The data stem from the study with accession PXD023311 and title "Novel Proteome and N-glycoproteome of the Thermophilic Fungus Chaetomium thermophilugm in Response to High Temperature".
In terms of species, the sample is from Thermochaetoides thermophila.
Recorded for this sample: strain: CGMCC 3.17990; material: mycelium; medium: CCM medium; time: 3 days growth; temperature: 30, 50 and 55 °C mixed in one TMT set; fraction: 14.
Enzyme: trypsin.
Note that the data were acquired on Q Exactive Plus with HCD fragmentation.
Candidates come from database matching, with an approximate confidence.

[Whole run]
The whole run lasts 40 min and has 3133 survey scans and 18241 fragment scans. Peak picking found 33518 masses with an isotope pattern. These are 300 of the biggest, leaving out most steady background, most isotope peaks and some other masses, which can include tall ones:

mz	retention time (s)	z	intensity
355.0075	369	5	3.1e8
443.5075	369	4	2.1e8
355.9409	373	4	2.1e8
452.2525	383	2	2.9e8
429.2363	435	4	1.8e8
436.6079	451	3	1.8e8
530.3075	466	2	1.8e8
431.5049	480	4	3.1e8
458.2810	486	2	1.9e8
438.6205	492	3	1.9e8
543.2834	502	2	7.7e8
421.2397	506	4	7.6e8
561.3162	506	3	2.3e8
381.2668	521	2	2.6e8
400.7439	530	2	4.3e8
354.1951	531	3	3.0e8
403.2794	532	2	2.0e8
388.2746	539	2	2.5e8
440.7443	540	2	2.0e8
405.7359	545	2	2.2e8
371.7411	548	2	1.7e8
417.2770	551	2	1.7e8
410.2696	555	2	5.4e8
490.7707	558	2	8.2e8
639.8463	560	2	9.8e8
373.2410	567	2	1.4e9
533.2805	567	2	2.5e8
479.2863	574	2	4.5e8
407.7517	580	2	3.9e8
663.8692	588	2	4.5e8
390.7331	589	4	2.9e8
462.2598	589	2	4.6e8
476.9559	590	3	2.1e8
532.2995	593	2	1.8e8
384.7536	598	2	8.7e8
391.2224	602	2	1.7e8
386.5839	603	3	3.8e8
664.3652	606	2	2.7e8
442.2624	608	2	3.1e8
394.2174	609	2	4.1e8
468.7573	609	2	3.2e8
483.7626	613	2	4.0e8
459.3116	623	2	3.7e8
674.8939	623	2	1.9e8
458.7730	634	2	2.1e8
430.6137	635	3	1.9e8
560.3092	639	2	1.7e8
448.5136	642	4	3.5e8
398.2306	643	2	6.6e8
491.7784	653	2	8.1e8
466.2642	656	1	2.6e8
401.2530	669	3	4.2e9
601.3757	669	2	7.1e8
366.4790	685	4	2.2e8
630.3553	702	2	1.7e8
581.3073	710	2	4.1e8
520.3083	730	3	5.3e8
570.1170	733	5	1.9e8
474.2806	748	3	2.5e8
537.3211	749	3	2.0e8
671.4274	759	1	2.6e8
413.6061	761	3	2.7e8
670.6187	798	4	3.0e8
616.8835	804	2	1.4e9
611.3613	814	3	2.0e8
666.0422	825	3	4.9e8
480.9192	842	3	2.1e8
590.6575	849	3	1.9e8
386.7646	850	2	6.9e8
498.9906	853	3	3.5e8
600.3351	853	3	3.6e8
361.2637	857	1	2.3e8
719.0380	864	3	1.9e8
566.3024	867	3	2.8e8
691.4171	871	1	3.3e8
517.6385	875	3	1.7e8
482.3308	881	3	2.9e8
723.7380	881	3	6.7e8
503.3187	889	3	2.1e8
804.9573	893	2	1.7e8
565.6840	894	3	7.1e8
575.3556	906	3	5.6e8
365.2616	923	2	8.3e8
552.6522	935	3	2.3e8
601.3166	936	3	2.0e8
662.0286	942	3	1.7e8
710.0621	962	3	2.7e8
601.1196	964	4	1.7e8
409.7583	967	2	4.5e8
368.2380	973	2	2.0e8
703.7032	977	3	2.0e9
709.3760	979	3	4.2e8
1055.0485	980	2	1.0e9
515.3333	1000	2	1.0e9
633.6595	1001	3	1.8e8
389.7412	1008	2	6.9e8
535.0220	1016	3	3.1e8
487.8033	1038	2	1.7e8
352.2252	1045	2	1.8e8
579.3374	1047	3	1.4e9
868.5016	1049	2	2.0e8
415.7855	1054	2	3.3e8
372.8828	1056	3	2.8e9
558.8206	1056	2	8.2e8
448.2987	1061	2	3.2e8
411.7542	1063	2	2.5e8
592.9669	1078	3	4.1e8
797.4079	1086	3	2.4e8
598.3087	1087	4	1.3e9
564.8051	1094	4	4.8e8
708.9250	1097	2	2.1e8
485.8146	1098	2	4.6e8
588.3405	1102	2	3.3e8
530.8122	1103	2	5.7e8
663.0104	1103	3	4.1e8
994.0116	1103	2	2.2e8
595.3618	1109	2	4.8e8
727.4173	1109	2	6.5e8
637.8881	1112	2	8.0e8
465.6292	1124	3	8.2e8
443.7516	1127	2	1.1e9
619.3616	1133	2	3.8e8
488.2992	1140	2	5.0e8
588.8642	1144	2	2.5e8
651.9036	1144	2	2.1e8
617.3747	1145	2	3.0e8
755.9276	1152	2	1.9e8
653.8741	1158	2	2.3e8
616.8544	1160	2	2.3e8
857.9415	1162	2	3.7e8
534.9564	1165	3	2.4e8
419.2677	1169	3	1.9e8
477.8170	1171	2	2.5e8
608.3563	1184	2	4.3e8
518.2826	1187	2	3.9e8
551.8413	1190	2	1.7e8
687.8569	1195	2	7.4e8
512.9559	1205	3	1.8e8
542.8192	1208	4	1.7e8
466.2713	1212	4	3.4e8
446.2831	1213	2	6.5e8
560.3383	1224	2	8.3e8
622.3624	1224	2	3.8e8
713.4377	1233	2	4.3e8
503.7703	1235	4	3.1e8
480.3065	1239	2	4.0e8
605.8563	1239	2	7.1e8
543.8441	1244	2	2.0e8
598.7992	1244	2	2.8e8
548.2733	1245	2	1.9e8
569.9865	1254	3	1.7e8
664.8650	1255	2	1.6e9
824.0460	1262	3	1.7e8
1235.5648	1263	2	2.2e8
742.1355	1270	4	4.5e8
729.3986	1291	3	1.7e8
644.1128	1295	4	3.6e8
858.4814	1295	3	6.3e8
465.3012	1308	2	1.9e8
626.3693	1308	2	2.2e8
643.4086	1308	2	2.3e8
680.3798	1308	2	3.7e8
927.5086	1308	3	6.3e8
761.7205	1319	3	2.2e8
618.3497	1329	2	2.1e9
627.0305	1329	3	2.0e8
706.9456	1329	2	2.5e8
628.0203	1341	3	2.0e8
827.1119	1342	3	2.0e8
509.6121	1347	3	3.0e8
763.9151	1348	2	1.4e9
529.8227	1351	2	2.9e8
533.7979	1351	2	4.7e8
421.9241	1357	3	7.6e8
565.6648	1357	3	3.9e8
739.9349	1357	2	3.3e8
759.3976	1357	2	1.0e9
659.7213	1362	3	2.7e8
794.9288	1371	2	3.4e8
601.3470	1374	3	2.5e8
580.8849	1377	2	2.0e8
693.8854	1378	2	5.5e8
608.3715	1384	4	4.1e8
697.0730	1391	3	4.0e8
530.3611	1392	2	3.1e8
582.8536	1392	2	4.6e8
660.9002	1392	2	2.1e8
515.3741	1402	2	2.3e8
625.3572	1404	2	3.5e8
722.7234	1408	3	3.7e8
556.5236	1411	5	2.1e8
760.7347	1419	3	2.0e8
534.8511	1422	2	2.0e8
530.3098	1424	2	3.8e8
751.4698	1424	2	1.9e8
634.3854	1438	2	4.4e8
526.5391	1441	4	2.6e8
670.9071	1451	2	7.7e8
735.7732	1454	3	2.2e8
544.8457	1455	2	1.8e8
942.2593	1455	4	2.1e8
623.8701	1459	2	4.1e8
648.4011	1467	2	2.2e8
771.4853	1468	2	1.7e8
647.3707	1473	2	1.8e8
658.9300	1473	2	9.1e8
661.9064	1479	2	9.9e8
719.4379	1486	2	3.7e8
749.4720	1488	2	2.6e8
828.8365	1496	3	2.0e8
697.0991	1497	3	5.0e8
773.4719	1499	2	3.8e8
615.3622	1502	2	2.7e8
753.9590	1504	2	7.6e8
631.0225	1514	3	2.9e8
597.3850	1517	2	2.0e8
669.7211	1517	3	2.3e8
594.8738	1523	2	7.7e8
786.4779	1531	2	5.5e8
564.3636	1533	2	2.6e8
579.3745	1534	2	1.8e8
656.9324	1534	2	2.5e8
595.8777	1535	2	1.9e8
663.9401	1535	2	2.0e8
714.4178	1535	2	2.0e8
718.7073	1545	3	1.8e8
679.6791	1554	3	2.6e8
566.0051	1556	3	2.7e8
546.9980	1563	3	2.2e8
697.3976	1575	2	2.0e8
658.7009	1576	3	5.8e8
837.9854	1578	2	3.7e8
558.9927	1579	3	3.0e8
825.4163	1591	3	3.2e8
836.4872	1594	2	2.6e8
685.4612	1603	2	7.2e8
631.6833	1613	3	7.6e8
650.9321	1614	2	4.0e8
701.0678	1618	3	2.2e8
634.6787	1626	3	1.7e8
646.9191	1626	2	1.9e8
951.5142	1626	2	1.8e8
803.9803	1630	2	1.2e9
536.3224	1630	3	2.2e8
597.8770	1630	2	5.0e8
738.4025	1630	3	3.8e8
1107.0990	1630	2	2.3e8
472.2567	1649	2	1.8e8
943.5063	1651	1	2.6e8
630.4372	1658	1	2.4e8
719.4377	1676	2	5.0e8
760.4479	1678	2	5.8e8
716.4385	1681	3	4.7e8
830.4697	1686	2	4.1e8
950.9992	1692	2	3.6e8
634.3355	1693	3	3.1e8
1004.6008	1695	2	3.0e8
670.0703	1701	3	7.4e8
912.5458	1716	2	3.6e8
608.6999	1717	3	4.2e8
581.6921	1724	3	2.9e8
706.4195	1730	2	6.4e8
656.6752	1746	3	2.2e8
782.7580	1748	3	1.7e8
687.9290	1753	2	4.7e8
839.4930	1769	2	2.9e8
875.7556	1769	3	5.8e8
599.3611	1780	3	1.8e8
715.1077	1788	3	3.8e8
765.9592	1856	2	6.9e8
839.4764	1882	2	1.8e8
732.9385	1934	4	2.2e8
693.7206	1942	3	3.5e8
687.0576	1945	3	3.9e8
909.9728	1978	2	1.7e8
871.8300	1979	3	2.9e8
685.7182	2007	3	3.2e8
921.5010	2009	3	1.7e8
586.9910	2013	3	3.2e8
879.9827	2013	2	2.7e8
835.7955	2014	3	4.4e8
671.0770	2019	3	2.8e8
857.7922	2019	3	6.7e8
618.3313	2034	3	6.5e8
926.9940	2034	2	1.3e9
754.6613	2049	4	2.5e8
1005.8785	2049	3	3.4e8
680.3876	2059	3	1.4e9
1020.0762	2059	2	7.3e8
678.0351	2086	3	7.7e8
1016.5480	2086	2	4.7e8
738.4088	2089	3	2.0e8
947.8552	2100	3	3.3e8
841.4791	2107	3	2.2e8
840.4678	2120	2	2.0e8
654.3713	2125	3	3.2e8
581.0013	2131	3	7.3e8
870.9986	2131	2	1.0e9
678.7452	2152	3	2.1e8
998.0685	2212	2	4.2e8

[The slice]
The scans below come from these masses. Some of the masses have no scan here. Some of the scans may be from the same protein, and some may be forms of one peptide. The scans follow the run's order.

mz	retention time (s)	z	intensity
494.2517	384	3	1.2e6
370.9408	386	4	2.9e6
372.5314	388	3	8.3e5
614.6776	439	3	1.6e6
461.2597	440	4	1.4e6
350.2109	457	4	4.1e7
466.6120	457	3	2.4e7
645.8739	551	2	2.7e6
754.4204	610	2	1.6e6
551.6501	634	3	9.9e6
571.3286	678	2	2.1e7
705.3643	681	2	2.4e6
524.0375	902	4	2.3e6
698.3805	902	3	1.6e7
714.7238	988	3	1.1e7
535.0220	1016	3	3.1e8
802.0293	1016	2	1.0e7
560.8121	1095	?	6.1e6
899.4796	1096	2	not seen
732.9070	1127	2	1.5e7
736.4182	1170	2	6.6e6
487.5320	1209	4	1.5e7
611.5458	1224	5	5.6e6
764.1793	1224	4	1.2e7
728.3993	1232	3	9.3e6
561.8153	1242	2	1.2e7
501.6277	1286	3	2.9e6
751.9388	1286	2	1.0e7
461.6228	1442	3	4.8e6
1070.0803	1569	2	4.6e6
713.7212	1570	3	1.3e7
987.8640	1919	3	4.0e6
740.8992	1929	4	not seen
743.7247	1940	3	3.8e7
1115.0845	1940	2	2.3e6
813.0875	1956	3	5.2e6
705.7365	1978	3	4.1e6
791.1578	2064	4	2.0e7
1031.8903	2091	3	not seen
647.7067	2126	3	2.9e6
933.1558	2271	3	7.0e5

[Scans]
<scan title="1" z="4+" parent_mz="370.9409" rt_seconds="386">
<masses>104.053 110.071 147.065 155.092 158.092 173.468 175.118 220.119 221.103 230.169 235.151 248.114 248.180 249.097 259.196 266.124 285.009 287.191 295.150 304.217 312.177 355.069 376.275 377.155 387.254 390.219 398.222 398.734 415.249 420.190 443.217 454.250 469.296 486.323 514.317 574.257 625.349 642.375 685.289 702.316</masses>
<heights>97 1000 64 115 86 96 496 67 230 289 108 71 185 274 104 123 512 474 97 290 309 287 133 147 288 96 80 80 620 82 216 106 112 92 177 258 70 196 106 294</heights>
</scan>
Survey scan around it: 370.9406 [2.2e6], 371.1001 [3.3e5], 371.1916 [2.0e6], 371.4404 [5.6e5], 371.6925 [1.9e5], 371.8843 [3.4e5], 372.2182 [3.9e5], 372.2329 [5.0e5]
Assignment: [+229.1629]-GQVQHQMMHR, probability 0.99
Explained peaks: 104.053 -> imm M; 110.071 -> imm H; 158.092 -> y1-NH3+; 175.118 -> y1+; 230.169 -> intact tag; 259.196 -> a1+; 266.124 -> internal-QH; 287.191 -> b1+; 295.150 -> y2-NH3+; 312.177 -> y2+; 387.254 -> a2+; 390.219 -> b5++; 398.222 -> b2-NH3+; 415.249 -> b2+; 420.190 -> y6++; 443.217 -> y3+; 454.250 -> b6++; 486.323 -> a3+; 514.317 -> b3+; 574.257 -> y4+; 625.349 -> b4-NH3+; 642.375 -> b4+; 685.289 -> y5-NH3+; 702.316 -> y5+

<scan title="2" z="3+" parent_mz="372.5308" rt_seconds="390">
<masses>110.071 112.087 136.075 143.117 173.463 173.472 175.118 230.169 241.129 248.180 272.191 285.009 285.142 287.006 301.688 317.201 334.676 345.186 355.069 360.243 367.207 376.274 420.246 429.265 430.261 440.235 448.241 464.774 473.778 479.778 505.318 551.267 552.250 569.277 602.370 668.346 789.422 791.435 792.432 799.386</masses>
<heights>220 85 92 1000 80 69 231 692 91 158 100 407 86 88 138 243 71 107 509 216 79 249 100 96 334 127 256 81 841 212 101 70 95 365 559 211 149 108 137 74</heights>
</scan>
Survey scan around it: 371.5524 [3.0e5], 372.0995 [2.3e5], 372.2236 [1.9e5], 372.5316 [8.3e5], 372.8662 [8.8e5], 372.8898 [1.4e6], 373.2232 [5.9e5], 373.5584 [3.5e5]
Assignment: [+229.1629]-SMVEH[+57.0215]AR, probability 0.75
Explained peaks: 110.071 -> imm H; 112.087 -> imm R-NH3; 175.118 -> y1+; 230.169 -> intact tag; 285.142 -> y4++; 317.201 -> b1+; 334.676 -> y5++; 420.246 -> a2+; 440.235 -> y3+; 448.241 -> b2+; 551.267 -> y4-H2O+; 552.250 -> y4-NH3+; 569.277 -> y4+; 668.346 -> y5+; 799.386 -> y6+

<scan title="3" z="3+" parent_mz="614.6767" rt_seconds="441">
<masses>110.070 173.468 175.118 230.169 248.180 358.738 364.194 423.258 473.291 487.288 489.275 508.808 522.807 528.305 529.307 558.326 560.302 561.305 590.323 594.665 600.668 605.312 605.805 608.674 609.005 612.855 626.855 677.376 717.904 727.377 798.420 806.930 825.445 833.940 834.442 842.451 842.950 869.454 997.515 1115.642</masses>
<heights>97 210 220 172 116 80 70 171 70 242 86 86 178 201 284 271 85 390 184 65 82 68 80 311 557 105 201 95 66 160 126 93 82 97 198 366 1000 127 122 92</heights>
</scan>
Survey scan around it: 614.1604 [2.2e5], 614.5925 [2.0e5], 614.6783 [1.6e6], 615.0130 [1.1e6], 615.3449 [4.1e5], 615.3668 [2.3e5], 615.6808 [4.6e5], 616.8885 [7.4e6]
Assignment: [+229.1629]-K[+229.1629]EEQAAHTVSQR, probability 0.99
Explained peaks: 110.070 -> imm H; 175.118 -> y1+; 230.169 -> intact tag; 358.738 -> b2++; 364.194 -> y6++; 423.258 -> b3++; 487.288 -> b4++; 489.275 -> y4+; 522.807 -> b5++; 558.326 -> b6++; 590.323 -> y5+; 608.674 -> parent-H2O+++; 609.005 -> parent-NH3+++; 626.855 -> b7++; 677.376 -> b8++; 717.904 -> b9-H2O++; 727.377 -> y6+; 798.420 -> y7+; 825.445 -> b11-H2O++; 869.454 -> y8+; 997.515 -> y9+; 1115.642 -> b6+

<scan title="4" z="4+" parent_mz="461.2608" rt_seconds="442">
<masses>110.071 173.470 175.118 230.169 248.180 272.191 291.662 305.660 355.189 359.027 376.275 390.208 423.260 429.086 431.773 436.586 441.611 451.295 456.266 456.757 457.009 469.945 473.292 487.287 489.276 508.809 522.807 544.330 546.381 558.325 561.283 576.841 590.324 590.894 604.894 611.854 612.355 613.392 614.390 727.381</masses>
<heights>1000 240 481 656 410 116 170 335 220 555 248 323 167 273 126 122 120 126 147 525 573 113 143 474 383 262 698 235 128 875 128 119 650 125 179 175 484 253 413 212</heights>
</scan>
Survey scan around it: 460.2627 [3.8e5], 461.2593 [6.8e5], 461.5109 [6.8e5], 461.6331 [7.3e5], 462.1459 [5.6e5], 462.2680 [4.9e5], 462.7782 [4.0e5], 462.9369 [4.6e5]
Same neutral mass as scan 3, in a different charge state and at about the same time. The peaks in common include that scan's b3++, b4++, b5++, b6++, y1+, y4+, y5+ and y6+.
Assignment: [+229.1629]-K[+229.1629]EEQAAHTVSQR, probability 0.99
Explained peaks: 110.071 -> imm H; 175.118 -> y1+; 230.169 -> intact tag; 355.189 -> y6-H2O++; 390.208 -> y3+; 423.260 -> b3++; 456.757 -> parent-H2O++++; 457.009 -> parent-H2O++++ 13C; 487.287 -> b4++; 489.276 -> y4+; 522.807 -> b5++; 558.325 -> b6++; 590.324 -> y5+; 727.381 -> y6+

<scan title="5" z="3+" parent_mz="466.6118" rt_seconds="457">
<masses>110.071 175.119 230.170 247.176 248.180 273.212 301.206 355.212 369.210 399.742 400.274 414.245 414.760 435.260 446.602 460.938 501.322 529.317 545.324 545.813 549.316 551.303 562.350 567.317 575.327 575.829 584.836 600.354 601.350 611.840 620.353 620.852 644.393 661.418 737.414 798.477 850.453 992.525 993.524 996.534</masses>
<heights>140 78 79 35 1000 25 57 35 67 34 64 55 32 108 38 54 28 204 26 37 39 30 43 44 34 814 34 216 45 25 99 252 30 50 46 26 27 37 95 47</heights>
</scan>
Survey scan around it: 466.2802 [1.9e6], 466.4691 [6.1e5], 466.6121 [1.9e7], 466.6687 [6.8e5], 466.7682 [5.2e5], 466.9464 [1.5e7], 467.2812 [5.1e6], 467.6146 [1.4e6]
Assignment: [+229.1629]-AADLHVE[+57.0215]K[+229.1629], probability 0.85
Explained peaks: 110.071 -> imm H; 273.212 -> a1+; 301.206 -> b1+; 369.210 -> b5++; 399.742 -> y4++; 460.938 -> parent-NH3+++; 545.324 -> y2-NH3+; 549.316 -> y7++; 562.350 -> y2+; 600.354 -> b4+; 644.393 -> y3-NH3+; 661.418 -> y3+; 737.414 -> b5+; 798.477 -> y4+

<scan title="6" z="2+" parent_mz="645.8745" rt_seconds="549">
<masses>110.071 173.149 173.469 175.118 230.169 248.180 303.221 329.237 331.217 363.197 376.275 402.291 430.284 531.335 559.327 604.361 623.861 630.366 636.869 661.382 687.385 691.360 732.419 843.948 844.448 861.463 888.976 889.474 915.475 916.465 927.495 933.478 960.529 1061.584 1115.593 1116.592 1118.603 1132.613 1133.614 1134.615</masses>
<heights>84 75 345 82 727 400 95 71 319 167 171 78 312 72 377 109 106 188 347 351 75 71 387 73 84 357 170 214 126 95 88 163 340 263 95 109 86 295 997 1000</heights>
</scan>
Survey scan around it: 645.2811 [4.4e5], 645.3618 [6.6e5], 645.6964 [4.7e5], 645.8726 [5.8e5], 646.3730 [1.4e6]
Assignment: none found

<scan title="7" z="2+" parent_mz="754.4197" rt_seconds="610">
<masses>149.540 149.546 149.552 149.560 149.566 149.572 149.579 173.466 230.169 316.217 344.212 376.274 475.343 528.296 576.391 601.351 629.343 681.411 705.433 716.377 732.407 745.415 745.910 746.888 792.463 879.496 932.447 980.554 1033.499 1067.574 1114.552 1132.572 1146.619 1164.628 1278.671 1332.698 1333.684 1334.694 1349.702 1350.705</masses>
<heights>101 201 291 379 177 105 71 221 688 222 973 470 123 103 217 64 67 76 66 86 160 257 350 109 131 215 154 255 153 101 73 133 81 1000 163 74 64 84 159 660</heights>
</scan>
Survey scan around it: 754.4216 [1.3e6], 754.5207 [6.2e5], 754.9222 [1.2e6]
Assignment: [+229.1629]-NPSTSSETVK[+229.1629], probability 0.99
Explained peaks: 230.169 -> intact tag; 316.217 -> a1+; 344.212 -> b1+; 376.274 -> y1+; 475.343 -> y2+; 528.296 -> b3+; 576.391 -> y3+; 601.351 -> a4+; 629.343 -> b4+; 705.433 -> y4+; 716.377 -> b5+; 745.415 -> parent-H2O++; 745.910 -> parent-NH3++; 792.463 -> y5+; 879.496 -> y6+; 932.447 -> b7+; 1033.499 -> b8+; 1067.574 -> y8+; 1114.552 -> b9-H2O+; 1132.572 -> b9+; 1146.619 -> y9-H2O+; 1164.628 -> y9+

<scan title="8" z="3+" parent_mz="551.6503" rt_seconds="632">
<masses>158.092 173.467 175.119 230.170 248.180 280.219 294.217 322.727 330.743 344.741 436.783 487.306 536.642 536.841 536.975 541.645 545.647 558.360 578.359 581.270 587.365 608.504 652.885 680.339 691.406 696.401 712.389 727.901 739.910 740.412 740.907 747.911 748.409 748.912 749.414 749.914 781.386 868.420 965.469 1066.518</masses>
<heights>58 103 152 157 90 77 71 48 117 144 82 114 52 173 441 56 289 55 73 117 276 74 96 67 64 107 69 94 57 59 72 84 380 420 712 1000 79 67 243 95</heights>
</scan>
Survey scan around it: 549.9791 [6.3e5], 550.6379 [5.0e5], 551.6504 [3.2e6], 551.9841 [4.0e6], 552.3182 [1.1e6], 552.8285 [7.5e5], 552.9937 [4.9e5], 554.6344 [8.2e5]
Assignment: [+229.1629]-K[+229.1629]TPSTVTMSSR, probability 0.99
Explained peaks: 158.092 -> y1-NH3+; 175.119 -> y1+; 230.170 -> intact tag; 294.217 -> b1++; 344.741 -> b2++; 436.783 -> b4++; 487.306 -> b5++; 536.841 -> b6++; 545.647 -> parent-H2O+++; 578.359 -> b7-H2O++; 581.270 -> y5+; 587.365 -> b7++; 652.885 -> b8++; 680.339 -> y6+; 696.401 -> b9++; 739.910 -> b10++; 740.412 -> b10++ 13C; 740.907 -> b10++ 13C2; 781.386 -> y7+; 868.420 -> y8+; 965.469 -> y9+; 1066.518 -> y10+

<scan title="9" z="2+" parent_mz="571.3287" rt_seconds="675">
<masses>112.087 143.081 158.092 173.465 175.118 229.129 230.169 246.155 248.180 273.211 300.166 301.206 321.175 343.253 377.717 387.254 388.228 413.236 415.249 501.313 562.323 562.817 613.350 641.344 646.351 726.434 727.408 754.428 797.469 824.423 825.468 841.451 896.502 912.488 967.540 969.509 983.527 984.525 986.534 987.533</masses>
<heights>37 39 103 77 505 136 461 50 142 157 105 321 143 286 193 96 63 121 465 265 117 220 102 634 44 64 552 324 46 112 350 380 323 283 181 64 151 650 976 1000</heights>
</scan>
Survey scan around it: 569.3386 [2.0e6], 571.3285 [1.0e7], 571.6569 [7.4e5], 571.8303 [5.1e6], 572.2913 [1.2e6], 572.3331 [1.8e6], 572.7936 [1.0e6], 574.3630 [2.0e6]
Assignment: [+229.1629]-ANPELAAAR, probability 0.99
Explained peaks: 112.087 -> imm R-NH3; 143.081 -> internal-AA; 158.092 -> y1-NH3+; 175.118 -> y1+; 229.129 -> y2-NH3+; 230.169 -> intact tag; 246.155 -> y2+; 273.211 -> a1+; 300.166 -> y3-NH3+; 301.206 -> b1+; 387.254 -> a2+; 388.228 -> y4+; 415.249 -> b2+; 501.313 -> y5+; 562.323 -> parent-H2O++; 562.817 -> parent-NH3++; 613.350 -> a4+; 641.344 -> b4+; 726.434 -> a5+; 727.408 -> y7+; 754.428 -> b5+; 797.469 -> a6+; 824.423 -> y8-NH3+; 825.468 -> b6+; 841.451 -> y8+; 896.502 -> b7+; 967.540 -> b8+

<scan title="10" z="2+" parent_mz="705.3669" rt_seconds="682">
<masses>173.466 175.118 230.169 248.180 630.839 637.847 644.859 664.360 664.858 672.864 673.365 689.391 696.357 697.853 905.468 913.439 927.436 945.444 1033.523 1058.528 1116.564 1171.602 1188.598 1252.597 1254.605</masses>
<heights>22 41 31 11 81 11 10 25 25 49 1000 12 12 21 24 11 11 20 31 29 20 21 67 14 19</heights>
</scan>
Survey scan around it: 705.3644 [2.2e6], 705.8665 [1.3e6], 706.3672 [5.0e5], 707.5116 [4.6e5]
Assignment: [+229.1629]-M[+15.9949]QSENSSLIR, probability 0.90
Explained peaks: 175.118 -> y1+; 230.169 -> intact tag; 673.365 -> parent-CH4SO++; 689.391 -> y6+; 696.357 -> parent-H2O++; 905.468 -> y8+; 945.444 -> b7-CH4SO+; 1033.523 -> y9+; 1058.528 -> b8-CH4SO+

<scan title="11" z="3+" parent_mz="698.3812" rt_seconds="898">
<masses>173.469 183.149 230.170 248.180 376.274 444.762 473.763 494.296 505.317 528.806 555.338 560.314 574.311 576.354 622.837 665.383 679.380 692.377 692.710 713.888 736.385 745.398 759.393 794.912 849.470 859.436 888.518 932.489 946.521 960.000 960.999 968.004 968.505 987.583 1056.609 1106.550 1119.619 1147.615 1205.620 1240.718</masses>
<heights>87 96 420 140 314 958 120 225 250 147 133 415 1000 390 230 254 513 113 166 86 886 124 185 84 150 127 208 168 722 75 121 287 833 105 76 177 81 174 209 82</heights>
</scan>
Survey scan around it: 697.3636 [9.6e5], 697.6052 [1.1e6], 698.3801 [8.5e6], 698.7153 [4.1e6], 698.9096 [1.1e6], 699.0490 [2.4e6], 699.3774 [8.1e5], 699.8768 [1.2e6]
Assignment: [+229.1629]-GEK[+229.1629]DVC[+57.0215]PIC[+57.0215]AEK[+229.1629], probability 0.99
Explained peaks: 230.170 -> intact tag; 376.274 -> y1+; 444.762 -> b4++; 473.763 -> y6++; 494.296 -> b5++; 505.317 -> y2+; 574.311 -> b6++; 576.354 -> y3+; 622.837 -> b7++; 679.380 -> b8++; 692.377 -> parent-H2O+++; 692.710 -> parent-NH3+++; 736.385 -> y4+; 759.393 -> b9++; 794.912 -> b10++; 849.470 -> y5+; 859.436 -> b11++; 888.518 -> b4+; 946.521 -> y6+; 987.583 -> b5+; 1106.550 -> y7+; 1119.619 -> a6+; 1147.615 -> b6+; 1205.620 -> y8+

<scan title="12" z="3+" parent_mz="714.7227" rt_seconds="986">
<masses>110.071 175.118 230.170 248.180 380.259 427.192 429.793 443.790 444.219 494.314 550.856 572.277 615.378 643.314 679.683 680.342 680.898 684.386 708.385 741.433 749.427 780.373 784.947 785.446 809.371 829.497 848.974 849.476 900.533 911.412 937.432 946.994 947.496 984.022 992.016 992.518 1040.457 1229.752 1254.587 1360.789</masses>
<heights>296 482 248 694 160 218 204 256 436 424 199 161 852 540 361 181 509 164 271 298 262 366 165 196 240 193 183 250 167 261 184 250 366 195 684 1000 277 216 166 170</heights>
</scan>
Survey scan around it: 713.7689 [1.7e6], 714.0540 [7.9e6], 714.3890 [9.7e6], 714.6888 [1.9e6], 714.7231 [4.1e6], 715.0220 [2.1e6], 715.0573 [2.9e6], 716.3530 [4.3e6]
Assignment: not identified

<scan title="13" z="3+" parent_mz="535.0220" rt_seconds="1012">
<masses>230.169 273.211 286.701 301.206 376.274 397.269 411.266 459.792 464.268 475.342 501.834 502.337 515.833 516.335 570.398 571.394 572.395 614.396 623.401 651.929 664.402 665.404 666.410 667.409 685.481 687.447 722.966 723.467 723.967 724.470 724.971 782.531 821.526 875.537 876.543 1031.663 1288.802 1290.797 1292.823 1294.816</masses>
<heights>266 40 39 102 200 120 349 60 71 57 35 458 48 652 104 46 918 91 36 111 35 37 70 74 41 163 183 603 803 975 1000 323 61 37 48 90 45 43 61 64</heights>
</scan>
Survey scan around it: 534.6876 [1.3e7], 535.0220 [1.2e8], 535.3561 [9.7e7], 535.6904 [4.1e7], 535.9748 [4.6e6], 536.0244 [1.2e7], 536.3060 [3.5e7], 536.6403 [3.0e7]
Assignment: [+229.1629]-AYK[+229.1629]PIPVK[+229.1629], probability 0.99
Explained peaks: 230.169 -> intact tag; 273.211 -> a1+; 286.701 -> y3++; 301.206 -> b1+; 376.274 -> y1+; 411.266 -> b3++; 459.792 -> b4++; 464.268 -> b2+; 475.342 -> y2+; 516.335 -> b5++; 570.398 -> y6++; 572.395 -> y3+; 614.396 -> b7++; 651.929 -> y7++; 685.481 -> y4+; 782.531 -> y5+; 821.526 -> b3+; 1031.663 -> b5+

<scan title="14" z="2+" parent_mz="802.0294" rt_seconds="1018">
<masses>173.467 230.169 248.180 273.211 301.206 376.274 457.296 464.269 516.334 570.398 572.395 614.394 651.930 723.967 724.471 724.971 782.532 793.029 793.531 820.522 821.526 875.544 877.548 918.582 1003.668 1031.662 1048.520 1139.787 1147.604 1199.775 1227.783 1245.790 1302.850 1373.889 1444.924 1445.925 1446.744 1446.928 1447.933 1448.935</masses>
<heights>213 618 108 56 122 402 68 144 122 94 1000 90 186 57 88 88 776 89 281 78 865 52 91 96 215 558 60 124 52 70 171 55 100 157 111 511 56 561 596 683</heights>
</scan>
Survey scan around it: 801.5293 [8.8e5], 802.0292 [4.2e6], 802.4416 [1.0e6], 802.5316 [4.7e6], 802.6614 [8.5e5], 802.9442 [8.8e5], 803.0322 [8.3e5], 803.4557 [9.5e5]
The same neutral mass as scan 13, in a different charge state and at about the same time. The peaks in common include that scan's b5+, b5++, b7++, y1+, y3+, y5+, y6++ and y7++.
Assignment: [+229.1629]-AYK[+229.1629]PIPVK[+229.1629], probability 0.99
Explained peaks: 230.169 -> intact tag; 273.211 -> a1+; 301.206 -> b1+; 376.274 -> y1+; 464.269 -> b2+; 516.334 -> b5++; 570.398 -> y6++; 572.395 -> y3+; 614.394 -> b7++; 651.930 -> y7++; 782.532 -> y5+; 793.029 -> parent-H2O++; 821.526 -> b3+; 918.582 -> b4+; 1003.668 -> a5+; 1031.662 -> b5+; 1139.787 -> y6+; 1227.783 -> b7+; 1302.850 -> y7+

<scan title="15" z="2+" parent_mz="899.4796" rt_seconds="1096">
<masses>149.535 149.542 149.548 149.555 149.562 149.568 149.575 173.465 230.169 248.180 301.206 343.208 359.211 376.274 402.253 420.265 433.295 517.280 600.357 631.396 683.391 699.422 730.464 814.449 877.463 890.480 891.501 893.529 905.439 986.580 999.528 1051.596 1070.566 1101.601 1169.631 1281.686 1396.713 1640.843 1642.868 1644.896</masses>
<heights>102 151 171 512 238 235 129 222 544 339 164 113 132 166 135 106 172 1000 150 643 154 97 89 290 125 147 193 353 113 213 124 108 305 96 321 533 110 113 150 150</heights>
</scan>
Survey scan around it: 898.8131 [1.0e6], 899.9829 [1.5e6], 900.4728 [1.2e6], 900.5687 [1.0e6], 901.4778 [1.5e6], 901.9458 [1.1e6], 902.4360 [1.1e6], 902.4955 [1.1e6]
Assignment: [+229.1629]-ATN[+0.9840]TEGTPLSYGK[+229.1629], probability 0.99
Explained peaks: 230.169 -> intact tag; 301.206 -> b1+; 376.274 -> y1+; 402.253 -> b2+; 433.295 -> y2+; 517.280 -> b3+; 683.391 -> y4+; 890.480 -> parent-H2O++; 893.529 -> y6+; 905.439 -> b7+; 1051.596 -> y8+; 1281.686 -> y10+; 1396.713 -> y11+

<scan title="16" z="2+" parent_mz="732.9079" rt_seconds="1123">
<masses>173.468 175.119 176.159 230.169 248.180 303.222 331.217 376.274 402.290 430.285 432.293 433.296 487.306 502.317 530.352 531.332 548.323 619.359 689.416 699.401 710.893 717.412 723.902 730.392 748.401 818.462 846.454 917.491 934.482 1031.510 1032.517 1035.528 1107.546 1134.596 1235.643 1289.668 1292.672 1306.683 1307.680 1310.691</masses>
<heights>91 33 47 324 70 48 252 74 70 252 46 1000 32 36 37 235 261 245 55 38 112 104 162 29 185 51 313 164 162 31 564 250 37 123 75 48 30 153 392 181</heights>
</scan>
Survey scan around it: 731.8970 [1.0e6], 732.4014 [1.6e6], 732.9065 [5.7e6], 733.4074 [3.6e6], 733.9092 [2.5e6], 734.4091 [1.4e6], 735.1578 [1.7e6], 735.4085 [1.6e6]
Assignment: [+229.1629]-TVTWEAN[+0.9840]GK[+229.1629], probability 0.99
Explained peaks: 230.169 -> intact tag; 303.222 -> a1+; 331.217 -> b1+; 376.274 -> y1+; 402.290 -> a2+; 430.285 -> b2+; 433.296 -> y2+; 531.332 -> b3+; 548.323 -> y3+; 619.359 -> y4+; 689.416 -> a4+; 699.401 -> b4-H2O+; 717.412 -> b4+; 723.902 -> parent-H2O++; 730.392 -> y5-H2O+; 748.401 -> y5+; 818.462 -> a5+; 846.454 -> b5+; 917.491 -> b6+; 934.482 -> y6+; 1032.517 -> b7+; 1035.528 -> y7+; 1134.596 -> y8+

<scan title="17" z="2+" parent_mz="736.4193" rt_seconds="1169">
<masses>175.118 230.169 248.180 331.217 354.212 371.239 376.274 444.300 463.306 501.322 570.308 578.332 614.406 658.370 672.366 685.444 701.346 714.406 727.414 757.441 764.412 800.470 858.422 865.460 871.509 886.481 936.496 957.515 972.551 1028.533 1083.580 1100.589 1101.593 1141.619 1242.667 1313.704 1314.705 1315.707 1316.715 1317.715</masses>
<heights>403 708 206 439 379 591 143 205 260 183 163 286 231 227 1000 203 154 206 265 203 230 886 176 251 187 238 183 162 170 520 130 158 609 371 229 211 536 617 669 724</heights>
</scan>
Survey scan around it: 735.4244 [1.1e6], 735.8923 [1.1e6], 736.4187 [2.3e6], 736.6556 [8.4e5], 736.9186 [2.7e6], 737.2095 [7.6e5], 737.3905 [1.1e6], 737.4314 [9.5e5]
Assignment: [+229.1629]-TIGLADATEPVR, probability 0.99
Explained peaks: 175.118 -> y1+; 230.169 -> intact tag; 331.217 -> b1+; 354.212 -> y3-NH3+; 371.239 -> y3+; 444.300 -> b2+; 501.322 -> b3+; 614.406 -> b4+; 672.366 -> y6+; 685.444 -> b5+; 727.414 -> parent-H2O++; 800.470 -> b6+; 858.422 -> y8+; 871.509 -> b7+; 972.551 -> b8+; 1028.533 -> y10+; 1083.580 -> b9-H2O+; 1101.593 -> b9+; 1141.619 -> y11+

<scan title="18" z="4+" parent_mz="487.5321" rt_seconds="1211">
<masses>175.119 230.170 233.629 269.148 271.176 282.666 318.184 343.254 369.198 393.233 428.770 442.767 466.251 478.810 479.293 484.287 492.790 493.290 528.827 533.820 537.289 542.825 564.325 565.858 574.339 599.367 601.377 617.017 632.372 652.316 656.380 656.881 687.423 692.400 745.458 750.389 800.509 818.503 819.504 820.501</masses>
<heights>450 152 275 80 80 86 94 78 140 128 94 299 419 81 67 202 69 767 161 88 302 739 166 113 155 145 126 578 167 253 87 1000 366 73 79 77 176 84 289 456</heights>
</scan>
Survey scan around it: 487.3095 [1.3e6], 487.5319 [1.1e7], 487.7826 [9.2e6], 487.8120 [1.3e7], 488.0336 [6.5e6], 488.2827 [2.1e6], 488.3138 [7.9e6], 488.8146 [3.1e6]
Assignment: unidentified

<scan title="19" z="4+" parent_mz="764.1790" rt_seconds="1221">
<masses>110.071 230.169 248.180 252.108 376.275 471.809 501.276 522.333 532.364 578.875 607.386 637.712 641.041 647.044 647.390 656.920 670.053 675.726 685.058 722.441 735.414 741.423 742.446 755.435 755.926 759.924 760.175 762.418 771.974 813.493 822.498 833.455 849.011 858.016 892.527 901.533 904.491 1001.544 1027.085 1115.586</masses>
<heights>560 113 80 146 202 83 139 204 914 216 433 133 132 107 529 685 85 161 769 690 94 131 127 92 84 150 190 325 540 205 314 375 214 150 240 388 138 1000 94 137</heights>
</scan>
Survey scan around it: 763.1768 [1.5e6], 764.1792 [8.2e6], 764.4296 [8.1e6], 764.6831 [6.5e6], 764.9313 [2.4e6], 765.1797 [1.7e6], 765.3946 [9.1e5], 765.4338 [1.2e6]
Assignment: [+229.1629]-K[+229.1629]LGGQTIGVMVTASHNPAADN[+0.9840]GVK[+229.1629], probability 0.99
Explained peaks: 110.071 -> imm H; 230.169 -> intact tag; 252.108 -> internal-HN; 376.275 -> y1+; 471.809 -> b5++; 501.276 -> y8++; 522.333 -> b6++; 532.364 -> y3+; 578.875 -> b7++; 607.386 -> b8++; 647.044 -> b15+++; 647.390 -> y4+; 656.920 -> b9++; 685.058 -> b16+++; 722.441 -> b10++; 759.924 -> parent-NH3++++; 760.175 -> parent-NH3++++ 13C; 762.418 -> y5+; 771.974 -> b11++; 813.493 -> b12-H2O++; 822.498 -> b12++; 833.455 -> y6+; 849.011 -> b13-H2O++; 858.016 -> b13++; 892.527 -> b14-H2O++; 901.533 -> b14++; 904.491 -> y7+; 1001.544 -> y8+; 1027.085 -> b16++; 1115.586 -> y9+

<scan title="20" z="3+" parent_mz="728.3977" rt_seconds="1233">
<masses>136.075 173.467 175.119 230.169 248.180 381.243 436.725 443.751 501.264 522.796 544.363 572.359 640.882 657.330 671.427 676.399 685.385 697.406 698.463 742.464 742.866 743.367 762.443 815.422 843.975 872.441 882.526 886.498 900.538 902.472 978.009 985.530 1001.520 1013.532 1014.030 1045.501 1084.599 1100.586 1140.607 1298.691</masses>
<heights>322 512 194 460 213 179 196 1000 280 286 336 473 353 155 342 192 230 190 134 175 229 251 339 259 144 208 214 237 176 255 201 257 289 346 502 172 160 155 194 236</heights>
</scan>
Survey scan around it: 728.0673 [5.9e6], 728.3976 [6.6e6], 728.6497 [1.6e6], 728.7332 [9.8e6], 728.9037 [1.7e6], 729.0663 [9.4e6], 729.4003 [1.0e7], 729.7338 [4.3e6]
Assignment: [+229.1629]-LLIEGPERPSPC[+57.0215]LTSQR with an M+1 precursor, probability 0.50
Explained peaks: 175.119 -> y1+; 230.169 -> intact tag; 698.463 -> b4+; 742.866 -> y13++; 743.367 -> y13++ 13C; 1045.501 -> y9+

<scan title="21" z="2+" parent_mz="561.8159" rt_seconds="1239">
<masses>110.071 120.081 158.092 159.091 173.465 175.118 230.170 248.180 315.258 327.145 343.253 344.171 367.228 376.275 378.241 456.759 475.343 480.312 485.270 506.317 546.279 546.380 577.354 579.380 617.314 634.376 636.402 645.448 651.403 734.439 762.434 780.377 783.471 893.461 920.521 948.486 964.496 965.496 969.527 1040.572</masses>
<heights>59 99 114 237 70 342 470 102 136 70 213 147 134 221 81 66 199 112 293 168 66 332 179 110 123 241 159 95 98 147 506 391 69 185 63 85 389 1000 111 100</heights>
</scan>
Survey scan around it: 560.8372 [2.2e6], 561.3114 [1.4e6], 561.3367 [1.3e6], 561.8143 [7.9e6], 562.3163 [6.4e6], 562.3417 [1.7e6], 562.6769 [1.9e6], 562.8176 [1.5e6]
Assignment: [+229.1629]-LYAGQWR, probability 0.99
Explained peaks: 158.092 -> y1-NH3+; 159.091 -> imm W; 175.118 -> y1+; 230.170 -> intact tag; 315.258 -> a1+; 343.253 -> b1+; 344.171 -> y2-NH3+; 506.317 -> b2+; 546.279 -> y4+; 577.354 -> b3+; 617.314 -> y5+; 634.376 -> b4+; 734.439 -> a5+; 762.434 -> b5+; 780.377 -> y6+

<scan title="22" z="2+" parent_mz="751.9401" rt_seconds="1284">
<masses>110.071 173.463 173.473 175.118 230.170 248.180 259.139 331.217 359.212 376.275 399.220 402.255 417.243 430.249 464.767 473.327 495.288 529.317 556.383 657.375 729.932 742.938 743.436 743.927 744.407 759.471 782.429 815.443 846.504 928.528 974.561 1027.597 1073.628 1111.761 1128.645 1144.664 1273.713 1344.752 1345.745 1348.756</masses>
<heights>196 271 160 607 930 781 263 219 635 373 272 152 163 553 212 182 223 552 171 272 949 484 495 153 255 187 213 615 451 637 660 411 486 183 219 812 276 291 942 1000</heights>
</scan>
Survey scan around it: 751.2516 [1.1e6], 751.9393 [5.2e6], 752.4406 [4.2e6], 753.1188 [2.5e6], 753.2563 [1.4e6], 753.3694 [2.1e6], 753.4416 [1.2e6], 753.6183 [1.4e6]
Assignment: [+229.1629]-EAVQSALVTVTR, probability 0.99
Explained peaks: 175.118 -> y1+; 230.170 -> intact tag; 259.139 -> y2-NH3+; 331.217 -> a1+; 359.212 -> b1+; 402.255 -> a2+; 430.249 -> b2+; 529.317 -> b3+; 657.375 -> b4+; 742.938 -> parent-H2O++; 743.436 -> parent-H2O++ 13C; 744.407 -> b5+; 759.471 -> y7+; 815.443 -> b6+; 846.504 -> y8+; 928.528 -> b7+; 974.561 -> y9+; 1027.597 -> b8+; 1073.628 -> y10+; 1128.645 -> b9+; 1144.664 -> y11+

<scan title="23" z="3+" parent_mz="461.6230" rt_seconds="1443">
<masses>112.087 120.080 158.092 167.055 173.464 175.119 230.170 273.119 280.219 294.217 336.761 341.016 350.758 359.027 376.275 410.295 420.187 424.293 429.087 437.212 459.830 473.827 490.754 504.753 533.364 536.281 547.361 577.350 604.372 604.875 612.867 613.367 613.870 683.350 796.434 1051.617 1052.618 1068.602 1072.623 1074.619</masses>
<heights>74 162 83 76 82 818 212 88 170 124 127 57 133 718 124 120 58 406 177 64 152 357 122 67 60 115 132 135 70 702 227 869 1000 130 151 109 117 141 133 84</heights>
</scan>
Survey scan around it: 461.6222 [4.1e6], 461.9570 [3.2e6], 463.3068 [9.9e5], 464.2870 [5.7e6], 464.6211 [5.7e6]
Assignment: [+229.1629]-K[+229.1629]LFVFDR, probability 0.99
Explained peaks: 112.087 -> imm R-NH3; 120.080 -> imm F; 158.092 -> y1-NH3+; 175.119 -> y1+; 230.170 -> intact tag; 273.119 -> y2-NH3+; 294.217 -> b1++; 350.758 -> b2++; 420.187 -> y3-NH3+; 424.293 -> b3++; 437.212 -> y3+; 473.827 -> b4++; 536.281 -> y4+; 547.361 -> b5++; 604.875 -> b6++; 683.350 -> y5+; 796.434 -> y6+

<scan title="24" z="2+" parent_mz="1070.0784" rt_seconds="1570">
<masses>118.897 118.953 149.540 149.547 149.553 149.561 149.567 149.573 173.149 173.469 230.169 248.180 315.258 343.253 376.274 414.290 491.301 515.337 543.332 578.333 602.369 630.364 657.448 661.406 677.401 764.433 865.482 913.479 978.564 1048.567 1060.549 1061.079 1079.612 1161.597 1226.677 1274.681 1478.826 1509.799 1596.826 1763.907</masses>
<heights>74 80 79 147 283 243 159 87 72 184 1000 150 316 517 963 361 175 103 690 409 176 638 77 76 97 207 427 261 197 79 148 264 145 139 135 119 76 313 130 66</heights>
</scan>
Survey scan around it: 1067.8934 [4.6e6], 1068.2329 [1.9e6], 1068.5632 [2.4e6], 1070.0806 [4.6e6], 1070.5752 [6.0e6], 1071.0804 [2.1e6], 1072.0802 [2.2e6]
Assignment: [+229.1629]-IAESPGEFTITSVSDK[+229.1629], probability 0.99
Explained peaks: 230.169 -> intact tag; 315.258 -> a1+; 343.253 -> b1+; 376.274 -> y1+; 414.290 -> b2+; 491.301 -> y2+; 515.337 -> a3+; 543.332 -> b3+; 578.333 -> y3+; 602.369 -> a4+; 630.364 -> b4+; 677.401 -> y4+; 764.433 -> y5+; 865.482 -> y6+; 913.479 -> b7+; 978.564 -> y7+; 1060.549 -> b8+; 1061.079 -> parent-H2O++; 1079.612 -> y8+; 1161.597 -> b9+; 1226.677 -> y9+; 1274.681 -> b10+; 1509.799 -> y12+; 1596.826 -> y13+

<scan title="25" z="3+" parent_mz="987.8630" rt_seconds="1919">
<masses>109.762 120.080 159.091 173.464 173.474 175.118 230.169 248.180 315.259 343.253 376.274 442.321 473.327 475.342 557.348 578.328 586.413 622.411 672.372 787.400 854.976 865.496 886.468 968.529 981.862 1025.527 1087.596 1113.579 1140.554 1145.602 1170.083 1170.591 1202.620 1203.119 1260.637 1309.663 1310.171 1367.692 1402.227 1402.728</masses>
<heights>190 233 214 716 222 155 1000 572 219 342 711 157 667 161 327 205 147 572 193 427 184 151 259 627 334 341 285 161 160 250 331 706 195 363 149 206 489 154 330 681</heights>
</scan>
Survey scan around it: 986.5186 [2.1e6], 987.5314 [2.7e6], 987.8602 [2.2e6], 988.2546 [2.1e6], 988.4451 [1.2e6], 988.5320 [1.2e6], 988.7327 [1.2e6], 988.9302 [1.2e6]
Assignment: [+229.1629]-IVN[+0.9840]DDVLRPEVLNLDC[+57.0215]GADFVK[+229.1629] with an M+1 precursor, probability 0.90
Explained peaks: 120.080 -> imm F; 230.169 -> intact tag; 315.259 -> a1+; 343.253 -> b1+; 376.274 -> y1+; 442.321 -> b2+; 475.342 -> y2+; 557.348 -> b3+; 578.328 -> b8++; 622.411 -> y3+; 672.372 -> b4+; 787.400 -> b5+; 865.496 -> y6+; 886.468 -> b6+; 968.529 -> b15++; 981.862 -> parent-NH3+++; 1025.527 -> y7+; 1087.596 -> y17++; 1140.554 -> y8+; 1170.083 -> b19++; 1170.591 -> b19++ 13C; 1202.620 -> y19++; 1203.119 -> y19++ 13C; 1309.663 -> y21++; 1310.171 -> y21++ 13C; 1367.692 -> y10+

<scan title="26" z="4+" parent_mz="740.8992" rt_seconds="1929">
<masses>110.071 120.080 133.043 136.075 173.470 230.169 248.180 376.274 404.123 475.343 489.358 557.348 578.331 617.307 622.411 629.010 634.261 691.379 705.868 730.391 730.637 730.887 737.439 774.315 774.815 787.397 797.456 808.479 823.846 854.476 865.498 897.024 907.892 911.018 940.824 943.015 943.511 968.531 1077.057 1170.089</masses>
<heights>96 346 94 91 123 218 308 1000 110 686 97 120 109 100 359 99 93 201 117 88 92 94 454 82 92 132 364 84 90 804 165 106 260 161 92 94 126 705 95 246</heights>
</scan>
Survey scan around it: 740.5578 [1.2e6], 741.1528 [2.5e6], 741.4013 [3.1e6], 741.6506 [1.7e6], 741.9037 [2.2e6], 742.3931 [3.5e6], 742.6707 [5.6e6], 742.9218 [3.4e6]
Assignment: [+229.1629]-IVN[+0.9840]DDVLRPEVLNLDC[+57.0215]GADFVK[+229.1629], probability 0.95
Explained peaks: 120.080 -> imm F; 133.043 -> imm C(cam); 230.169 -> intact tag; 376.274 -> y1+; 404.123 -> internal-DC[+57.0215]GA; 475.343 -> y2+; 557.348 -> b3+; 578.331 -> b8++; 622.411 -> y3+; 691.379 -> b10++; 737.439 -> y4+; 787.397 -> b5+; 797.456 -> b12++; 808.479 -> y5+; 854.476 -> b13++; 865.498 -> y6+; 911.018 -> b14++; 968.531 -> b15++; 1077.057 -> b17++; 1170.089 -> b19++

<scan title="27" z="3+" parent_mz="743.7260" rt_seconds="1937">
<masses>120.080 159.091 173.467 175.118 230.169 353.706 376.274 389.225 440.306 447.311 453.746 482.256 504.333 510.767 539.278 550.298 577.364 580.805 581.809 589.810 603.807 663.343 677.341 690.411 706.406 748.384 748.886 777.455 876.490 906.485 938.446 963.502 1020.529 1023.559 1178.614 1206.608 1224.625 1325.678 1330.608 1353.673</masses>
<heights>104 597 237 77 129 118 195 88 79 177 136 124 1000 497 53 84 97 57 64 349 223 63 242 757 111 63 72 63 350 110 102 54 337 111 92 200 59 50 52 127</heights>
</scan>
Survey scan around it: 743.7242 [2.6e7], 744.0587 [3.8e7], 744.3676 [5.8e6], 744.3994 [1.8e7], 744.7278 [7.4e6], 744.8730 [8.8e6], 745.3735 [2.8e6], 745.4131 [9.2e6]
Assignment: [+229.1629]-PLHEAEGGWFWWGAK[+229.1629], probability 0.99
Explained peaks: 120.080 -> imm F; 159.091 -> imm W; 230.169 -> intact tag; 353.706 -> b4++; 376.274 -> y1+; 389.225 -> b5++; 440.306 -> b2+; 447.311 -> y2+; 453.746 -> b6++; 482.256 -> b7++; 504.333 -> y3+; 510.767 -> b8++; 577.364 -> b3+; 603.807 -> b9++; 677.341 -> b10++; 690.411 -> y4+; 706.406 -> b4+; 876.490 -> y5+; 906.485 -> b6+; 963.502 -> b7+; 1020.529 -> b8+; 1023.559 -> y6+; 1178.614 -> a9+; 1206.608 -> b9+; 1325.678 -> a10+; 1353.673 -> b10+

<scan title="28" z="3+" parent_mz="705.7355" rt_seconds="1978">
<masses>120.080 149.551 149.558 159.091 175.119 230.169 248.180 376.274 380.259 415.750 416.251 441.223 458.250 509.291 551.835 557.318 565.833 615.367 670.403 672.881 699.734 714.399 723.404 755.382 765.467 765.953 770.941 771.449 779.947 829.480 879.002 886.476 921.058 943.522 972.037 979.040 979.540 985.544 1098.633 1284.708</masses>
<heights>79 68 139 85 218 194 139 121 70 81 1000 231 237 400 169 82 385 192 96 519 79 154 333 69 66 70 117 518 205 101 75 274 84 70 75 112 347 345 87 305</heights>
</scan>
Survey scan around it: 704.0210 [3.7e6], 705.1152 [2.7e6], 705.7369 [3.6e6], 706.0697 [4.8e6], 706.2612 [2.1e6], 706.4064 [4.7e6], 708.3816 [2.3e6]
Assignment: [+229.1629]-EK[+229.1629]DWIVDTLVPWR, probability 0.99
Explained peaks: 159.091 -> imm W; 175.119 -> y1+; 230.169 -> intact tag; 416.251 -> b3++; 441.223 -> y3-NH3+; 458.250 -> y3+; 509.291 -> b4++; 557.318 -> y4+; 565.833 -> b5++; 615.367 -> b6++; 670.403 -> y5+; 672.881 -> b7++; 699.734 -> parent-H2O+++; 714.399 -> b8-H2O++; 723.404 -> b8++; 770.941 -> b9-H2O++; 771.449 -> y6+; 779.947 -> b9++; 829.480 -> b10++; 879.002 -> y12++; 886.476 -> y7+; 985.544 -> y8+; 1098.633 -> y9+; 1284.708 -> y10+

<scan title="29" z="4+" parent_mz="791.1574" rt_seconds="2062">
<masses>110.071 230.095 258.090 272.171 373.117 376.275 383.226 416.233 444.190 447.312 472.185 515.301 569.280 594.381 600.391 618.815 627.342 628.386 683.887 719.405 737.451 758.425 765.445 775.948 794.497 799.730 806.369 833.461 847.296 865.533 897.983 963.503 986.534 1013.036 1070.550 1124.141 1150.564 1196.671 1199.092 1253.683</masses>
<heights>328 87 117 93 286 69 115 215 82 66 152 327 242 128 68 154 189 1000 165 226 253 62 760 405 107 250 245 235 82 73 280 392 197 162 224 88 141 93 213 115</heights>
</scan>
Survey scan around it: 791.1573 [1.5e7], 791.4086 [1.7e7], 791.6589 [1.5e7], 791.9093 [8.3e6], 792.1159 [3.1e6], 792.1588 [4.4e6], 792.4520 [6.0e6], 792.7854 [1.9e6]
Assignment: no peptide assigned

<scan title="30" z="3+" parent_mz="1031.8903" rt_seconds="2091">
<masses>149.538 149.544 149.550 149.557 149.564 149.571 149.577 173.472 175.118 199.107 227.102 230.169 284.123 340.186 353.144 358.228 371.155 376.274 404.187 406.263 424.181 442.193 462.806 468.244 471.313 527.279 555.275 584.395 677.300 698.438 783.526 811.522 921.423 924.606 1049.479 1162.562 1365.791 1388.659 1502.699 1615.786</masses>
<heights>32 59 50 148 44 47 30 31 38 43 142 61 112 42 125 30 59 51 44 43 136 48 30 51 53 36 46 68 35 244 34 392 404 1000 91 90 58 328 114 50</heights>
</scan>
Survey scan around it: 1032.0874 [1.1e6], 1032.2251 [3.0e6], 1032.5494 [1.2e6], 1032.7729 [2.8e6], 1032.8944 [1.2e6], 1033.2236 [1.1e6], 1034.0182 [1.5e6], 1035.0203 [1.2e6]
Assignment: [+229.1629]-QIINILPEGSAILNPELQPFC[+57.0215]LGGDR, probability 0.99
Explained peaks: 175.118 -> y1+; 199.107 -> internal-PE-CO; 227.102 -> internal-PE; 230.169 -> intact tag; 284.123 -> internal-PEG; 340.186 -> internal-LPE; 358.228 -> b1+; 371.155 -> internal-PEGS; 404.187 -> y4+; 442.193 -> internal-PEGSA; 468.244 -> internal-PELQ; 471.313 -> b2+; 555.275 -> internal-PEGSAI; 584.395 -> b3+; 677.300 -> y6+; 698.438 -> b4+; 783.526 -> a5+; 811.522 -> b5+; 921.423 -> y8+; 924.606 -> b6+; 1049.479 -> y9+; 1162.562 -> y10+; 1365.791 -> b11+; 1388.659 -> y12+; 1502.699 -> y13+; 1615.786 -> y14+

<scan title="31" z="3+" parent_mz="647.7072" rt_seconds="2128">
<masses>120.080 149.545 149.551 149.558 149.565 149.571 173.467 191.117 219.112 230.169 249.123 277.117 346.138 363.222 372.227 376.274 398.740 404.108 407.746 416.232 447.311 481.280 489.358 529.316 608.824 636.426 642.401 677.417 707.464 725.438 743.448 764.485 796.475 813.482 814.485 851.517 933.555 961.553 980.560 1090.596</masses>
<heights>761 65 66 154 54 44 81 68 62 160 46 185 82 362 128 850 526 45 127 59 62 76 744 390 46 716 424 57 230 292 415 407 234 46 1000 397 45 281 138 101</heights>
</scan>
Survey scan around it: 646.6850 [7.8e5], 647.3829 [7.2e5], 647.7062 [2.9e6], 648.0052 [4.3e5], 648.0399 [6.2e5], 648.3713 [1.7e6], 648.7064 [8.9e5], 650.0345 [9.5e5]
Assignment: [+229.1629]-DALITAFESGAFLK[+229.1629], probability 0.99
Explained peaks: 120.080 -> imm F; 191.117 -> internal-AF-CO; 219.112 -> internal-AF; 230.169 -> intact tag; 249.123 -> internal-FE-CO; 277.117 -> internal-FE; 376.274 -> y1+; 416.232 -> b2+; 489.358 -> y2+; 529.316 -> b3+; 636.426 -> y3+; 642.401 -> b4+; 707.464 -> y4+; 725.438 -> b5-H2O+; 743.448 -> b5+; 764.485 -> y5+; 796.475 -> b6-H2O+; 814.485 -> b6+; 851.517 -> y6+; 933.555 -> a7+; 961.553 -> b7+; 980.560 -> y7+; 1090.596 -> b8+

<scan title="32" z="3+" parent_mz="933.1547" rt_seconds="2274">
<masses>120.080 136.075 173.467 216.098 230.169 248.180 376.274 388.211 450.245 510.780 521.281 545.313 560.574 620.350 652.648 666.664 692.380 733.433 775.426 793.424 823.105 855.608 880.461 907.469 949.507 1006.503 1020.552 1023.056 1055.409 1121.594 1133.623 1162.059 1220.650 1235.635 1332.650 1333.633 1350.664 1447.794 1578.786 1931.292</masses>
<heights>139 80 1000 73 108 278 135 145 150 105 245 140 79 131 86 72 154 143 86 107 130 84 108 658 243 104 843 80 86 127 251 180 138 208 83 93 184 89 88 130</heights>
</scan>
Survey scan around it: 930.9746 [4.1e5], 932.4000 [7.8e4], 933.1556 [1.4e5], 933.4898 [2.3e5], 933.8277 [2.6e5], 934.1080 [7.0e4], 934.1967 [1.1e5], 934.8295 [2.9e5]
Assignment: [+229.1629]-TVDFTNLISNLDNTASEIVAFQR, probability 0.99
Explained peaks: 120.080 -> imm F; 216.098 -> internal-TN; 230.169 -> intact tag; 450.245 -> y3+; 510.780 -> y9++; 521.281 -> y4+; 545.313 -> b3+; 620.350 -> y5+; 692.380 -> b4+; 733.433 -> y6+; 793.424 -> b5+; 907.469 -> b6+; 949.507 -> y8+; 1020.552 -> b7+; 1121.594 -> y10+; 1235.635 -> y11+; 1332.650 -> y12-H2O+; 1333.633 -> y12-NH3+; 1350.664 -> y12+; 1447.794 -> b11+

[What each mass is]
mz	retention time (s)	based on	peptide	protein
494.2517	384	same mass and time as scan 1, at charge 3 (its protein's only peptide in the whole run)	[+229.1629]-GQVQHQMMHR	Carbon catabolite repressor (G0S8N7) (rests on one peptide)
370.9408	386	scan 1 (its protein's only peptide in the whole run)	[+229.1629]-GQVQHQMMHR	Carbon catabolite repressor (G0S8N7) (rests on one peptide)
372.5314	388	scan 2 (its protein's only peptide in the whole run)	[+229.1629]-SMVEH[+57.0215]AR (uncertain)	Proteasome alpha-type subunits domain-containing protein (G0S8E5), if the peptide is right (rests on one peptide)
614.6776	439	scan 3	[+229.1629]-K[+229.1629]EEQAAHTVSQR	Uncharacterized protein (G0RZE1)
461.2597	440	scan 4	[+229.1629]-K[+229.1629]EEQAAHTVSQR	Uncharacterized protein (G0RZE1)
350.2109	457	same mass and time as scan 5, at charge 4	[+229.1629]-AADLHVE[+57.0215]K[+229.1629]	Uncharacterized protein (G0RZE1)
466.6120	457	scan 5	[+229.1629]-AADLHVE[+57.0215]K[+229.1629]	Uncharacterized protein (G0RZE1)
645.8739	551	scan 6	unlabelled	-
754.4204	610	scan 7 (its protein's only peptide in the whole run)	[+229.1629]-NPSTSSETVK[+229.1629]	GDP-Man:Man(3)GlcNAc(2)-PP-Dol alpha-1,2-mannosyltransferase (G0S238) (rests on one peptide)
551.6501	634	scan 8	[+229.1629]-K[+229.1629]TPSTVTMSSR	LEM-like domain-containing protein (G0SET8)
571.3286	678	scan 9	[+229.1629]-ANPELAAAR	LEM-like domain-containing protein (G0SET8)
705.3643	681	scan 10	[+229.1629]-M[+15.9949]QSENSSLIR	Protein CASP (G0SGX5)
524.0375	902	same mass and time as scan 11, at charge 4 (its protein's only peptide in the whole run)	[+229.1629]-GEK[+229.1629]DVC[+57.0215]PIC[+57.0215]AEK[+229.1629]	Ring finger-like protein (G0SA81) (rests on one peptide)
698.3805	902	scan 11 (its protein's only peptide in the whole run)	[+229.1629]-GEK[+229.1629]DVC[+57.0215]PIC[+57.0215]AEK[+229.1629]	Ring finger-like protein (G0SA81) (rests on one peptide)
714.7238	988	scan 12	unlabelled	-
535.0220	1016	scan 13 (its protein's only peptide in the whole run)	[+229.1629]-AYK[+229.1629]PIPVK[+229.1629]	Putative carbohydrate binding protein (G0SBU0) (rests on one peptide)
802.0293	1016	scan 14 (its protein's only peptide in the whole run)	[+229.1629]-AYK[+229.1629]PIPVK[+229.1629]	Putative carbohydrate binding protein (G0SBU0) (rests on one peptide)
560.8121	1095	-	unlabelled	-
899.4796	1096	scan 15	[+229.1629]-ATN[+0.9840]TEGTPLSYGK[+229.1629]	Phosphoacetylglucosamine mutase (G0SDR9)
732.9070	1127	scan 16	[+229.1629]-TVTWEAN[+0.9840]GK[+229.1629]	T-complex protein 1 subunit gamma (G0RZC0)
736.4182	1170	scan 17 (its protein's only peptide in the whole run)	[+229.1629]-TIGLADATEPVR	Phosphodiesterase (G0S6J4) (rests on one peptide)
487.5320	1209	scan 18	unlabelled	-
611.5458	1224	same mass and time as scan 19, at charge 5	[+229.1629]-K[+229.1629]LGGQTIGVMVTASHNPAADN[+0.9840]GVK[+229.1629]	Phosphoacetylglucosamine mutase (G0SDR9)
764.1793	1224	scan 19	[+229.1629]-K[+229.1629]LGGQTIGVMVTASHNPAADN[+0.9840]GVK[+229.1629]	Phosphoacetylglucosamine mutase (G0SDR9)
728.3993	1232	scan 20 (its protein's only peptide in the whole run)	[+229.1629]-LLIEGPERPSPC[+57.0215]LTSQR with an M+1 precursor (uncertain)	Phosphodiesterase (G0S6J4), if the peptide is right (rests on one peptide)
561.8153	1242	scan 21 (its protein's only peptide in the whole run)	[+229.1629]-LYAGQWR	Gylcosyl hydrolase 115 C-terminal domain-containing protein (G0S2R7) (rests on one peptide)
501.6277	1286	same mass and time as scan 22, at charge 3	[+229.1629]-EAVQSALVTVTR	Exosome complex exonuclease rrp6-like protein (G0S289)
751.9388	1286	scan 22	[+229.1629]-EAVQSALVTVTR	Exosome complex exonuclease rrp6-like protein (G0S289)
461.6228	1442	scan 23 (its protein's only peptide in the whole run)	[+229.1629]-K[+229.1629]LFVFDR	Putative kinesin family protein (G0RZW3) (rests on one peptide)
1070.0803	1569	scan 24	[+229.1629]-IAESPGEFTITSVSDK[+229.1629]	POM152
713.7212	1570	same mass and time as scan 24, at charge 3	[+229.1629]-IAESPGEFTITSVSDK[+229.1629]	POM152
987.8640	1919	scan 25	[+229.1629]-IVN[+0.9840]DDVLRPEVLNLDC[+57.0215]GADFVK[+229.1629] with an M+1 precursor	Phosphoacetylglucosamine mutase (G0SDR9)
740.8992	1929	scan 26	[+229.1629]-IVN[+0.9840]DDVLRPEVLNLDC[+57.0215]GADFVK[+229.1629]	Phosphoacetylglucosamine mutase (G0SDR9)
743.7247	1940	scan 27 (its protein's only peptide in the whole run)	[+229.1629]-PLHEAEGGWFWWGAK[+229.1629]	Uncharacterized protein (G0S0U0) (rests on one peptide)
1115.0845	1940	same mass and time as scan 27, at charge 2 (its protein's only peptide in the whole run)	[+229.1629]-PLHEAEGGWFWWGAK[+229.1629]	Uncharacterized protein (G0S0U0) (rests on one peptide)
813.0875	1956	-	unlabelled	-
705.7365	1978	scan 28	[+229.1629]-EK[+229.1629]DWIVDTLVPWR	Exosome complex exonuclease rrp6-like protein (G0S289)
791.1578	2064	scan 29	unlabelled	-
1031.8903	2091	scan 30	[+229.1629]-QIINILPEGSAILNPELQPFC[+57.0215]LGGDR	POM152
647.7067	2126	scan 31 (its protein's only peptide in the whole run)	[+229.1629]-DALITAFESGAFLK[+229.1629]	ER membrane protein complex subunit 3 (G0S090) (rests on one peptide)
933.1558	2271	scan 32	[+229.1629]-TVDFTNLISNLDNTASEIVAFQR	Protein CASP (G0SGX5)

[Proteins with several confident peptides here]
- Scans 3, 4 and 5: 2 peptides of Uncharacterized protein (CTHT_0002640, G0RZE1, Chaetomium thermophilum). These scans cover residues 22-33 and 80-87 of its 91 residues.
- Scans 8 and 9: 2 peptides of LEM-like domain-containing protein (CTHT_0059670, G0SET8, Chaetomium thermophilum). These scans cover residues 238-248 and 319-327 of its 766 residues.
- Scans 10 and 32: 2 peptides of Protein CASP (CTHT_0067910, G0SGX5, Chaetomium thermophilum). These scans cover residues 30-52 and 301-310 of its 735 residues.
- Scans 15, 19, 25 and 26: 3 peptides of Phosphoacetylglucosamine mutase (CTHT_0052760, G0SDR9, Chaetomium thermophilum). These scans cover residues 57-80, 175-187 and 245-266 of its 618 residues.
- Scans 22 and 28: 2 peptides of Exosome complex exonuclease rrp6-like protein (CTHT_0016380, G0S289, Chaetomium thermophilum). These scans cover residues 14-25 and 276-288 of its 859 residues.
- Scans 24 and 30: 2 peptides of Nucleoporin POM152 (POM152, G0SB44, Chaetomium thermophilum). These scans cover residues 189-214 and 1130-1145 of its 1270 residues.